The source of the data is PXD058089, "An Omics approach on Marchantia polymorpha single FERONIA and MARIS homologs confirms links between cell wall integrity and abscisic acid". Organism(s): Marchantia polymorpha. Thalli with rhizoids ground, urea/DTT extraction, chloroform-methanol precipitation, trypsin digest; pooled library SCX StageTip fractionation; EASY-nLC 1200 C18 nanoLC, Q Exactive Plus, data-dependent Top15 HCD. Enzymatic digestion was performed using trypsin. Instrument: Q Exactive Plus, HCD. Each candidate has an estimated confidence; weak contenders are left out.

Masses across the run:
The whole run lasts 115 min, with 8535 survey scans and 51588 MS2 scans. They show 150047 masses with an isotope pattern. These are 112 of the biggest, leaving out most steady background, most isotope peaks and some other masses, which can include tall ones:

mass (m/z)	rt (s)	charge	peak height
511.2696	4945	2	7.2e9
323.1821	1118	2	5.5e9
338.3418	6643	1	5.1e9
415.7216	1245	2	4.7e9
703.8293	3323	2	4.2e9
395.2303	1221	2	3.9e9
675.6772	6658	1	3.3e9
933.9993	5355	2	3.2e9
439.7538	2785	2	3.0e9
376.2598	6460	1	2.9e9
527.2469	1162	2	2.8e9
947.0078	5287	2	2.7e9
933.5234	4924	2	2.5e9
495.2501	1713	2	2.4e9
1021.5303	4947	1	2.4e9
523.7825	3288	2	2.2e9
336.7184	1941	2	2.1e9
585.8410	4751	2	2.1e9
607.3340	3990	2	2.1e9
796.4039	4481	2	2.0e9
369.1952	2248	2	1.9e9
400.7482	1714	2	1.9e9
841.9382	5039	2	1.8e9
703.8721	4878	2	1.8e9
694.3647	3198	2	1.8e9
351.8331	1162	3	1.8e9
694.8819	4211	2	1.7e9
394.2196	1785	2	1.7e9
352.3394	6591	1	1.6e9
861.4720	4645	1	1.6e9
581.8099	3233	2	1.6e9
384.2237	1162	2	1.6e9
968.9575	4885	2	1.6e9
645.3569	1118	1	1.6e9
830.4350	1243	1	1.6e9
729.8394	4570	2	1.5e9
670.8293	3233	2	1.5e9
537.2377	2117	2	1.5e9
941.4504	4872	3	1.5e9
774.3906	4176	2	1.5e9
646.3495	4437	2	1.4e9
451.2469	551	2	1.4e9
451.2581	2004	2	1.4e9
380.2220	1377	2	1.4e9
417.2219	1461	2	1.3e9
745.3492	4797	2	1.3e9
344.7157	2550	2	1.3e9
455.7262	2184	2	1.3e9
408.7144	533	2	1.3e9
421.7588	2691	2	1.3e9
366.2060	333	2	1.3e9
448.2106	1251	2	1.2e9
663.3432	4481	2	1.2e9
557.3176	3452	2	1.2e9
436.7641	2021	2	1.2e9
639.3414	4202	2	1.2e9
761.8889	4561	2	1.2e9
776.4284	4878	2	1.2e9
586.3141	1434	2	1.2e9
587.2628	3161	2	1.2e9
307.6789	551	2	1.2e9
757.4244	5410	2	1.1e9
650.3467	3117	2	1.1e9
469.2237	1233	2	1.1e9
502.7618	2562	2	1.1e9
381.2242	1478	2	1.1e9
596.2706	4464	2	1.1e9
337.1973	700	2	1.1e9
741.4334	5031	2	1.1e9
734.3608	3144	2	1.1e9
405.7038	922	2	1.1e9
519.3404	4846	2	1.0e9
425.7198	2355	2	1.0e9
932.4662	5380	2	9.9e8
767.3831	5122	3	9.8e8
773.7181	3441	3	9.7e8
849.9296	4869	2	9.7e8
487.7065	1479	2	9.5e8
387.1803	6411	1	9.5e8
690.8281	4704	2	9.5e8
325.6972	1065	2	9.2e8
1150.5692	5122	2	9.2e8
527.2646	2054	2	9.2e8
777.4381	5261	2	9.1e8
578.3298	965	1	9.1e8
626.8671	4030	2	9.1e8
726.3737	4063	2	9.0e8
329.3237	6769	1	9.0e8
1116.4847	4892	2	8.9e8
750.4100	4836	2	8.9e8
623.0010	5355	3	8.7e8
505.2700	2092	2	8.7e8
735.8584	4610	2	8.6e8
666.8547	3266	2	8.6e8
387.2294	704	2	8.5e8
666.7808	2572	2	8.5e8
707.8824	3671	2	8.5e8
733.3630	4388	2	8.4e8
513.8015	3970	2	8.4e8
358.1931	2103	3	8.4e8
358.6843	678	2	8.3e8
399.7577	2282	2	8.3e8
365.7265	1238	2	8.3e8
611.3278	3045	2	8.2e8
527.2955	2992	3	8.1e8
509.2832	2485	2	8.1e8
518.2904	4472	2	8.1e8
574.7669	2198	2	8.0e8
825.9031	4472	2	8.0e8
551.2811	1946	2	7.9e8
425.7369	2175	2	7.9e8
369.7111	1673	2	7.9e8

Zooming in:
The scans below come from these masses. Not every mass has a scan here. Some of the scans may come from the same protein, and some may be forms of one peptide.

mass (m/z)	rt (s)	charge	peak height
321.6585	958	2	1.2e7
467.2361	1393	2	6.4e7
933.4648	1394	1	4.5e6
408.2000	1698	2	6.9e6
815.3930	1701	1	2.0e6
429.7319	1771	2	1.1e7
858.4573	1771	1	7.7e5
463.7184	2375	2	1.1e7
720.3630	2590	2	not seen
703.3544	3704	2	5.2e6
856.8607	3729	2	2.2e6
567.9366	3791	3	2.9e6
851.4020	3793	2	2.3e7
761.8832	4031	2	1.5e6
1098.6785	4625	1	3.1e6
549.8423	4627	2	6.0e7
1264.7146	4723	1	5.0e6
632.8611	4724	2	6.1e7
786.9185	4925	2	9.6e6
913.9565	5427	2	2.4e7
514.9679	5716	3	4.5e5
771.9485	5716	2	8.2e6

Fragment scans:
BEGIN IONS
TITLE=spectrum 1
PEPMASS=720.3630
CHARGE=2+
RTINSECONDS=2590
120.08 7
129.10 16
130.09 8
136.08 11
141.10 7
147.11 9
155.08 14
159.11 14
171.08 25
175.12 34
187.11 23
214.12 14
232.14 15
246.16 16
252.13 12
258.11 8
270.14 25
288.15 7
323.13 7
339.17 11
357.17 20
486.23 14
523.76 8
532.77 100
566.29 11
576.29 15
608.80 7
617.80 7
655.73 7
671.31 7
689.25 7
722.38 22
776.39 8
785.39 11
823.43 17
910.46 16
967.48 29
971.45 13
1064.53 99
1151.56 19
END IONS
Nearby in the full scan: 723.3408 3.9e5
Peptide call: VSTSPGSTGVYVER picked at isotope +1 [confident, 99%]
Protein: cyclin-dependent kinase (Mp_7g02920, A0AAF6BVJ8)
Fragment assignments: 136.08 imm. Y; 155.08 int PG; 159.11 a2; 175.12 y1; 187.11 b2; 270.14 b3-H2O; 288.15 b3; 357.17 b4-H2O; 523.76 y10-H2O++; 532.77 y10++; 566.29 y4; 576.29 y11++; 617.80 y12-H2O++; 722.38 y6; 823.43 y7; 910.46 y8; 967.48 y9; 1064.53 y10; 1151.56 y11

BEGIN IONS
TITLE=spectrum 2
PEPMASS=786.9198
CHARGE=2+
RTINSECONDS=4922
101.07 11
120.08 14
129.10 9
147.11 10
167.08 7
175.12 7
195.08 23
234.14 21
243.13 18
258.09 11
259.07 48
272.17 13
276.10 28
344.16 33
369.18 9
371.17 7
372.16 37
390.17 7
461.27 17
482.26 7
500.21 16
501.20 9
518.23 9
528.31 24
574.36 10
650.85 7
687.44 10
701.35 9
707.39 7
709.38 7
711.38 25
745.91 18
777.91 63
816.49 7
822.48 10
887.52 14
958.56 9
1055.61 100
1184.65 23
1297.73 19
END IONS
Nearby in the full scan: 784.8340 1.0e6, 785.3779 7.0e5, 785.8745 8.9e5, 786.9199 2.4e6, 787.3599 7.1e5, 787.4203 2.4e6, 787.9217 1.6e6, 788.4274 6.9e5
Peptide call: QM[+15.9949]IEPAAELLNISK [confident, 99%]
Protein: phosphoserine phosphatase (AXG93_3217s1560, A0A176VWF6)
Fragment assignments: 101.07 a1; 129.10 y1-H2O; 147.11 y1; 234.14 y2; 243.13 int IE; 258.09 b2-H2O; 259.07 b2-NH3; 276.10 b2; 369.18 int EPAA; 371.17 b3-H2O; 372.16 b3-NH3; 461.27 y4; 482.26 int PAAEL; 500.21 b4-H2O; 501.20 b4-NH3; 518.23 b4; 528.31 y10++; 574.36 y5; 687.44 y6; 777.91 prec-H2O++; 816.49 y7; 887.52 y8; 958.56 y9; 1055.61 y10; 1184.65 y11; 1297.73 y12

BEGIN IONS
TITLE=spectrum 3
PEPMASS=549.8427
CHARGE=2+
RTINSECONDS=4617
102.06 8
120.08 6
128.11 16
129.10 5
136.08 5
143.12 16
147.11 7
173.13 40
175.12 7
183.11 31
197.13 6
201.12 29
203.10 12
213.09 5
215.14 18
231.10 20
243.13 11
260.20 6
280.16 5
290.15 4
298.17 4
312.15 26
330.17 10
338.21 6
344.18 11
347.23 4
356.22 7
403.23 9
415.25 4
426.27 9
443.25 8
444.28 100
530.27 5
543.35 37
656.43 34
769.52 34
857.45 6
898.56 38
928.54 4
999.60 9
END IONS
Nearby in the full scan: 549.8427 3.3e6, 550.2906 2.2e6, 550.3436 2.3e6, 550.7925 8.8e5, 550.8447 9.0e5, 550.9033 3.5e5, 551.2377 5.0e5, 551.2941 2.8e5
Peptide call: VTELIVPSLK [confident, 99%]
Protein: Eukaryotic translation initiation factor 3 subunit M (AXG93_4123s1330, A0A176WJM5)
Fragment assignments: 102.06 imm. E; 129.10 y1-H2O; 147.11 y1; 173.13 a2; 183.11 b2-H2O; 197.13 int VP; 201.12 b2; 203.10 int TE-CO; 213.09 int TE-H2O; 215.14 int EL-CO; 231.10 int TE; 243.13 int EL; 260.20 y2; 280.16 int PSL-H2O; 298.17 int PSL; 312.15 b3-H2O; 330.17 b3; 338.21 int ELI-H2O; 344.18 int TEL; 347.23 y3; 356.22 int ELI; 415.25 a4; 426.27 y4-H2O; 443.25 b4; 444.28 y4; 543.35 y5; 656.43 y6; 769.52 y7; 898.56 y8; 999.60 y9

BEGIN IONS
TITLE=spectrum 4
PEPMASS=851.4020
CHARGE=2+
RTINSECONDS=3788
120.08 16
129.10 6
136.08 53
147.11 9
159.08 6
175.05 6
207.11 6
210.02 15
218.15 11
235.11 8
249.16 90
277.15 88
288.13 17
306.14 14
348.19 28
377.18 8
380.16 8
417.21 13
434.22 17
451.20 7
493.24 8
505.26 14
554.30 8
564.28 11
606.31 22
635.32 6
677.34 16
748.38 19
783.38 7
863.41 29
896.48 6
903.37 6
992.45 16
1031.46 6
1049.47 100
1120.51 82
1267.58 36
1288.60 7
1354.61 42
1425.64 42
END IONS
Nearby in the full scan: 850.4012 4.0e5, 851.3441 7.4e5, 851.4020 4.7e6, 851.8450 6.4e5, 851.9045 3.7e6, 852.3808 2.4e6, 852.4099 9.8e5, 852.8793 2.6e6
Peptide call: YLASFAGEDAATASEAK [confident, 99%]
Protein: Eukaryotic translation initiation factor 3 subunit M (AXG93_4123s1330, A0A176WJM5)
Fragment assignments: 120.08 imm. F; 129.10 y1-H2O; 136.08 imm. Y; 147.11 y1; 159.08 int AS; 207.11 int SF-CO; 218.15 y2; 235.11 int SF; 249.16 a2; 277.15 b2; 288.13 int ASF-H2O; 306.14 int ASF; 348.19 b3; 377.18 int ASFA; 417.21 b4-H2O; 434.22 y4; 505.26 y5; 564.28 b5-H2O; 606.31 y6; 635.32 b6-H2O; 677.34 y7; 748.38 y8; 863.41 y9; 992.45 y10; 1031.46 y11-H2O; 1049.47 y11; 1120.51 y12; 1267.58 y13; 1354.61 y14; 1425.64 y15

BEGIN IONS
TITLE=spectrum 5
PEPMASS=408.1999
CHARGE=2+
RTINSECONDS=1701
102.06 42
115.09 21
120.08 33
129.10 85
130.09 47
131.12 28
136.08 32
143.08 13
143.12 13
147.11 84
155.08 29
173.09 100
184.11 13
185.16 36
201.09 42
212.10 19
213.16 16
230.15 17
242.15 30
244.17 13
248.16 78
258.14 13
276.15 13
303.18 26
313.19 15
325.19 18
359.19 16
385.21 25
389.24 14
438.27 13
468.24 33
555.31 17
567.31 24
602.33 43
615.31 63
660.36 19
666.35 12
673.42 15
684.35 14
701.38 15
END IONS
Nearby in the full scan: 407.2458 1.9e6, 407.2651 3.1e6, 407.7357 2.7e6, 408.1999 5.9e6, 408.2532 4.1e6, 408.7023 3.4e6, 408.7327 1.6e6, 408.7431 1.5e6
Peptide call: AEFGYTK [fairly confident, 95%]
Protein: phosphoserine phosphatase (AXG93_3217s1560, A0A176VWF6)
Fragment assignments: 102.06 imm. E; 120.08 imm. F; 129.10 y1-H2O; 130.09 y1-NH3; 136.08 imm. Y; 147.11 y1; 173.09 a2; 201.09 b2; 230.15 y2-H2O; 248.16 y2; 468.24 y4; 615.31 y5

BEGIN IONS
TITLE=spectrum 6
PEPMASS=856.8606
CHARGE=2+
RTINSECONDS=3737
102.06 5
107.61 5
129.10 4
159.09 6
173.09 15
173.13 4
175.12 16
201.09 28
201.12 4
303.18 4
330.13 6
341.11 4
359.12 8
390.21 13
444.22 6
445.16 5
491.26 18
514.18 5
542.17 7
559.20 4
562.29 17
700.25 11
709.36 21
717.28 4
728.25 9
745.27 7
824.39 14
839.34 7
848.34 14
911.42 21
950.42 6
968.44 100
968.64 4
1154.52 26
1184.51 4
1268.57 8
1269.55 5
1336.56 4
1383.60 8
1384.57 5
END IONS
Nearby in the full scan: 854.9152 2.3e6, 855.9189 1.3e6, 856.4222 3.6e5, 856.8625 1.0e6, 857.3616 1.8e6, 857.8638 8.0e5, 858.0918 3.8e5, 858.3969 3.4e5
Peptide call: AEEDNWGSDFATSQR [confident, 99%]
Protein: cyclin-dependent kinase (Mp_7g02920, A0AAF6BVJ8)
Fragment assignments: 102.06 imm. E; 159.09 imm. W; 173.09 a2; 175.12 y1; 201.09 b2; 303.18 y2; 330.13 b3; 341.11 int EDN-H2O; 359.12 int EDN; 390.21 y3; 445.16 b4; 491.26 y4; 542.17 b5-NH3; 559.20 b5; 562.29 y5; 709.36 y6; 728.25 b6-NH3; 745.27 b6; 824.39 y7; 848.34 prec-NH3++; 911.42 y8; 968.44 y9; 1154.52 y10; 1268.57 y11; 1383.60 y12

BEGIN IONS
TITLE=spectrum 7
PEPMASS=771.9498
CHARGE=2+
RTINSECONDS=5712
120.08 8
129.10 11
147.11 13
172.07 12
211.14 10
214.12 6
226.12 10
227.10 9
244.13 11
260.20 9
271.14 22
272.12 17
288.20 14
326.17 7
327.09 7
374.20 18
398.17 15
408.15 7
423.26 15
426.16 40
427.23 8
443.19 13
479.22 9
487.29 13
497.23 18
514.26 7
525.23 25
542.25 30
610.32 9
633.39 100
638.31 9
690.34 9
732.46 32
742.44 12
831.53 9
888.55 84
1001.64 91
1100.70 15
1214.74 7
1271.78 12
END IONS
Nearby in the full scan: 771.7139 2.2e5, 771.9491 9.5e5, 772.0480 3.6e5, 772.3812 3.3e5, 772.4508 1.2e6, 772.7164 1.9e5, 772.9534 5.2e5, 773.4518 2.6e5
Peptide call: DGVGNVLGVVPLYLK [confident, 99%]
Protein: Uncharacterized protein (AXG93_3960s1200, A0A176VH24)
Fragment assignments: 129.10 y1-H2O; 147.11 y1; 172.07 int GN; 211.14 int PL; 214.12 int NV; 244.13 a3; 260.20 y2; 271.14 int VGN; 272.12 b3; 374.20 int PLY; 423.26 y3; 426.16 b5-NH3; 443.19 b5; 487.29 int PLYL; 514.26 a6; 525.23 b6-NH3; 542.25 b6; 633.39 y5; 638.31 b7-NH3; 732.46 y6; 831.53 y7; 888.55 y8; 1001.64 y9; 1100.70 y10; 1214.74 y11

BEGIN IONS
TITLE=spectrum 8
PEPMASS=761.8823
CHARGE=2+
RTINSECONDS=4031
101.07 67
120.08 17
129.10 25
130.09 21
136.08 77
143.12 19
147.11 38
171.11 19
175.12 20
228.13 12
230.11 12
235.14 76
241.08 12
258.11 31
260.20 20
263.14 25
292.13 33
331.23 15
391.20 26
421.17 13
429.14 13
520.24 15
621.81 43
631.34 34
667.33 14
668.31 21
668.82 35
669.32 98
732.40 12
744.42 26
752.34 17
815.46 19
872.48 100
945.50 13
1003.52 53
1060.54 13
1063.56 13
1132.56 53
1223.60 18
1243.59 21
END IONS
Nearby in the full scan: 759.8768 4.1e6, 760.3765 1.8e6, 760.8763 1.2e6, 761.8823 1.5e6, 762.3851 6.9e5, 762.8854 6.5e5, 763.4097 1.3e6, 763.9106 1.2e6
Peptide call: VYQEMGAINADAIK [confident, 99%]
Protein: Flotillin-like (AXG93_2189s1440, A0A176WQW6)
Fragment assignments: 101.07 imm. Q; 129.10 y1-H2O; 130.09 y1-NH3; 136.08 imm. Y; 147.11 y1; 228.13 int IN; 230.11 int QE-CO; 235.14 a2; 258.11 int QE; 260.20 y2; 263.14 b2; 292.13 int YQ; 331.23 y3; 391.20 b3; 421.17 int YQE; 520.24 b4; 621.81 y12-H2O++; 631.34 y6; 744.42 y7; 815.46 y8; 872.48 y9; 1003.52 y10; 1132.56 y11; 1243.59 y12-NH3

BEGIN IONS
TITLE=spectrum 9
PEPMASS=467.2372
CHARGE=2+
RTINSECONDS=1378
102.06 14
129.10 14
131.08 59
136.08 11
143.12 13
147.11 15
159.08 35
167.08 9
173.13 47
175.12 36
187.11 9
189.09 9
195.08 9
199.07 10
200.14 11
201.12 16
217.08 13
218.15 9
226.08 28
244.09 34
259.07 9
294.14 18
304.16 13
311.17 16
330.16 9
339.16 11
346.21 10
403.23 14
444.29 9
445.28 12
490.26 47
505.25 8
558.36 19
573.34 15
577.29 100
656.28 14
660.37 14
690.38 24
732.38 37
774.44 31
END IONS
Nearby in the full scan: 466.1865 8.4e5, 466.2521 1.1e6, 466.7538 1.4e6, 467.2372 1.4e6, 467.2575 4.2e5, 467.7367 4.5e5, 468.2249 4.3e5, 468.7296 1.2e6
Peptide call: ENISSVER [confident, 98%]
Protein: Eukaryotic translation initiation factor 3 subunit M (AXG93_4123s1330, A0A176WJM5)
Fragment assignments: 102.06 a1; 175.12 y1; 226.08 b2-H2O; 244.09 b2; 304.16 y2; 339.16 b3-H2O; 403.23 y3; 490.26 y4; 577.29 y5; 690.38 y6

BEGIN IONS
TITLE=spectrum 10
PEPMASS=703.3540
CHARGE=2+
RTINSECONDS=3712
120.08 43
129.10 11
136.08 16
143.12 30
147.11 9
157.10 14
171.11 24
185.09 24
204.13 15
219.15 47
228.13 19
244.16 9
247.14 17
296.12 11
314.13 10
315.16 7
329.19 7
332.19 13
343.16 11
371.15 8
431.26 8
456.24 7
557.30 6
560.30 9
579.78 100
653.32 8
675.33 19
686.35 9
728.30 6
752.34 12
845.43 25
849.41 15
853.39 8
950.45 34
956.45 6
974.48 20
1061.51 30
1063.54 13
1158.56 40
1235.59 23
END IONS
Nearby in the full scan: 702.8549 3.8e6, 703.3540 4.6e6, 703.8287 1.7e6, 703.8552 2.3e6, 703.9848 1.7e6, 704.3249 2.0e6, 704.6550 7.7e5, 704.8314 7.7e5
Peptide call: no reliable match

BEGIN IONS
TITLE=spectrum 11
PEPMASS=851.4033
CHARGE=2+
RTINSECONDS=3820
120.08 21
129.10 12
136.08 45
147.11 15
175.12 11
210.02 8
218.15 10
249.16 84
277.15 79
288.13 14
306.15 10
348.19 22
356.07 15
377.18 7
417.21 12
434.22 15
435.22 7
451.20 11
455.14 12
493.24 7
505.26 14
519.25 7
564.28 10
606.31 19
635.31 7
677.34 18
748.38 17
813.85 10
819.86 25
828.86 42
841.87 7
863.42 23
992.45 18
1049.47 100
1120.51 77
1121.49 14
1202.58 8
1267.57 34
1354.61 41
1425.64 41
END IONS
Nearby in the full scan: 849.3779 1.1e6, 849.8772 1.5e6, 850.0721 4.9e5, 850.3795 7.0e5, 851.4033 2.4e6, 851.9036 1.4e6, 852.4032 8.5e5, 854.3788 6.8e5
The same precursor as scan 4. The peaks in common include that scan's y7, y8, y10, y11, y12, y13, y14 and y15.
Peptide call: YLASFAGEDAATASEAK [confident, 99%]
Protein: Eukaryotic translation initiation factor 3 subunit M (AXG93_4123s1330, A0A176WJM5)
Fragment assignments: 120.08 imm. F; 129.10 y1-H2O; 136.08 imm. Y; 147.11 y1; 218.15 y2; 249.16 a2; 277.15 b2; 288.13 int ASF-H2O; 306.15 int ASF; 348.19 b3; 377.18 int ASFA; 417.21 b4-H2O; 434.22 y4; 435.22 b4; 505.26 y5; 564.28 b5-H2O; 606.31 y6; 635.31 b6-H2O; 677.34 y7; 748.38 y8; 992.45 y10; 1049.47 y11; 1120.51 y12; 1267.57 y13; 1354.61 y14; 1425.64 y15

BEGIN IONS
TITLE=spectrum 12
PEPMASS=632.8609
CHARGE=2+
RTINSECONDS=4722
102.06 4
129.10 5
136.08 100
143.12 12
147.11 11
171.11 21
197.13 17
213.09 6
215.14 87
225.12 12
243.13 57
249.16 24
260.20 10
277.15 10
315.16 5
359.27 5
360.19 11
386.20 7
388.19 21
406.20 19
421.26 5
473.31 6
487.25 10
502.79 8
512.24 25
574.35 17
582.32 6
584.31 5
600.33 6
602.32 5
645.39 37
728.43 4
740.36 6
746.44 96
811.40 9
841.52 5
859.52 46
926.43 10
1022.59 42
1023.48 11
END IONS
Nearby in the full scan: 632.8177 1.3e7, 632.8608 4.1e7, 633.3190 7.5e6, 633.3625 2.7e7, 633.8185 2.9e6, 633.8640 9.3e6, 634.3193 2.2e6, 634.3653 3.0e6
Peptide call: ELYLTATNVLK [confident, 99%]
Protein: Eukaryotic translation initiation factor 3 subunit M (AXG93_4123s1330, A0A176WJM5)
Fragment assignments: 102.06 a1; 129.10 y1-H2O; 136.08 imm. Y; 147.11 y1; 215.14 a2; 225.12 b2-H2O; 243.13 b2; 249.16 int LY-CO; 260.20 y2; 277.15 int LY; 315.16 int TNV; 359.27 y3; 386.20 int ATNV; 388.19 b3-H2O; 406.20 b3; 421.26 y8-H2O++; 502.79 y9-H2O++; 574.35 y5; 602.32 b5-H2O; 645.39 y6; 728.43 y7-H2O; 746.44 y7; 841.52 y8-H2O; 859.52 y8; 1022.59 y9
Likely also present: GLAPDAFVESMK, 2+, precursor 632.81. Ions: 171.11 b2; 740.36 y6; 811.40 y7; 926.43 y8; 1023.48 y9

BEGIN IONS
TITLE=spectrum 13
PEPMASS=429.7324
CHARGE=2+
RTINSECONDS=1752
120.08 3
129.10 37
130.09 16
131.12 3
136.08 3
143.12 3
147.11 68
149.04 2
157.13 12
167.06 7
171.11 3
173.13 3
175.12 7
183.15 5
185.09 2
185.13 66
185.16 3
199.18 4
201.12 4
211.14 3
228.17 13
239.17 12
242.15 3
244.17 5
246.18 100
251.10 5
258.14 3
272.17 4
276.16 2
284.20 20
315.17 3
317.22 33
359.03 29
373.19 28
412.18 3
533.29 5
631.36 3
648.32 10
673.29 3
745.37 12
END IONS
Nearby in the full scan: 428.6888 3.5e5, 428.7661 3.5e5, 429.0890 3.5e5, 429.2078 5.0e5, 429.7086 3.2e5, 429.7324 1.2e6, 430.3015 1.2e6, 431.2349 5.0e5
Peptide call: LPDGSIEK [fairly confident, 85%]
Protein: Protein-L-isoaspartate O-methyltransferase (MARPO_0191s0007, A0A2R6W161)
Fragment assignments: 129.10 y1-H2O; 130.09 y1-NH3; 147.11 y1; 183.15 a2; 211.14 b2; 258.14 y2-H2O; 276.16 y2; 373.19 y7++; 533.29 y5; 648.32 y6; 745.37 y7

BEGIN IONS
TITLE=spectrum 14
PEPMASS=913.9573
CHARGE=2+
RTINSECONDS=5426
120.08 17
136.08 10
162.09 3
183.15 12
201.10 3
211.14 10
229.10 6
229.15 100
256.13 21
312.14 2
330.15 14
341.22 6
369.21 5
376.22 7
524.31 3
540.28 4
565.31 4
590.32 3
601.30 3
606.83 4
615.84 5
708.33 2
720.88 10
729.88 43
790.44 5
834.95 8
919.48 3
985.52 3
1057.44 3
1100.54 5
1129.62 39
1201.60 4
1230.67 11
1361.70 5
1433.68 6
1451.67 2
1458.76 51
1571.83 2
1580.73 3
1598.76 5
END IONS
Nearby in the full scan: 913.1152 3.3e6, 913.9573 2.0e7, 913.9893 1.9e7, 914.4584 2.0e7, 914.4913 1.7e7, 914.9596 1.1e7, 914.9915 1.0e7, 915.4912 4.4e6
Peptide call: none found
Part of the spectrum fits: SAPLPMTPLESLASSAVR, 2+, precursor 913.99. Ions: 256.13 b3; 369.21 b4; 590.32 y6; 790.44 y8; 919.48 y9; 1129.62 y11; 1230.67 y12; 1458.76 y14

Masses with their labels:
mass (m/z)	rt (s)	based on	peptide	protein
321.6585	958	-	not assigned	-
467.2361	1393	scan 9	ENISSVER	Eukaryotic translation initiation factor 3 subunit M (A0A176WJM5)
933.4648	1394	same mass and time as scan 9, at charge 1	ENISSVER	Eukaryotic translation initiation factor 3 subunit M (A0A176WJM5)
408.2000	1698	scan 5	AEFGYTK	phosphoserine phosphatase (A0A176VWF6)
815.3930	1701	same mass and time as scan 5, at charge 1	AEFGYTK	phosphoserine phosphatase (A0A176VWF6)
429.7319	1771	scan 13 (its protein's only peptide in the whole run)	LPDGSIEK	Protein-L-isoaspartate O-methyltransferase (A0A2R6W161) (rests on one peptide)
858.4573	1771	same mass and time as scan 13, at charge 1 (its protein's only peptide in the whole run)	LPDGSIEK	Protein-L-isoaspartate O-methyltransferase (A0A2R6W161) (rests on one peptide)
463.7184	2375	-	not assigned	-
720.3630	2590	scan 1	VSTSPGSTGVYVER picked at isotope +1	cyclin-dependent kinase (A0AAF6BVJ8)
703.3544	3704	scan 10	not assigned	-
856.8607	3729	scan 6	AEEDNWGSDFATSQR	cyclin-dependent kinase (A0AAF6BVJ8)
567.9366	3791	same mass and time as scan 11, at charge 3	YLASFAGEDAATASEAK	Eukaryotic translation initiation factor 3 subunit M (A0A176WJM5)
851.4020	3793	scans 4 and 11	YLASFAGEDAATASEAK	Eukaryotic translation initiation factor 3 subunit M (A0A176WJM5)
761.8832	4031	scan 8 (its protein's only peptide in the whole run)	VYQEMGAINADAIK	Flotillin-like (A0A176WQW6) (rests on one peptide)
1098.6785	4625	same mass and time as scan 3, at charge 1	VTELIVPSLK	Eukaryotic translation initiation factor 3 subunit M (A0A176WJM5)
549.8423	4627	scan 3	VTELIVPSLK	Eukaryotic translation initiation factor 3 subunit M (A0A176WJM5)
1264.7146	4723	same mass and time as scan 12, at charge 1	ELYLTATNVLK	Eukaryotic translation initiation factor 3 subunit M (A0A176WJM5)
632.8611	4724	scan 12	ELYLTATNVLK	Eukaryotic translation initiation factor 3 subunit M (A0A176WJM5)
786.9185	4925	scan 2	QM[+15.9949]IEPAAELLNISK	phosphoserine phosphatase (A0A176VWF6)
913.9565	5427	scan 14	not assigned	-
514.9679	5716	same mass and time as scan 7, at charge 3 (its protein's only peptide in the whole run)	DGVGNVLGVVPLYLK	Uncharacterized protein (A0A176VH24) (rests on one peptide)
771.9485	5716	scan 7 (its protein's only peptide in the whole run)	DGVGNVLGVVPLYLK	Uncharacterized protein (A0A176VH24) (rests on one peptide)

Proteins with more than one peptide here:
- Scans 1 and 6: 2 peptides of cyclin-dependent kinase (Mp_7g02920, A0AAF6BVJ8). These scans cover residues 269-283 and 384-397 of its 984 residues.
- Scans 2 and 5: 2 peptides of phosphoserine phosphatase (AXG93_3217s1560, A0A176VWF6). These scans cover residues 197-210 and 250-256 of its 311 residues.
- Scans 3, 4, 9, 11 and 12: 4 peptides of Eukaryotic translation initiation factor 3 subunit M (AXG93_4123s1330, A0A176WJM5). These scans cover residues 205-214, 232-242, 258-274 and 436-443 of its 464 residues.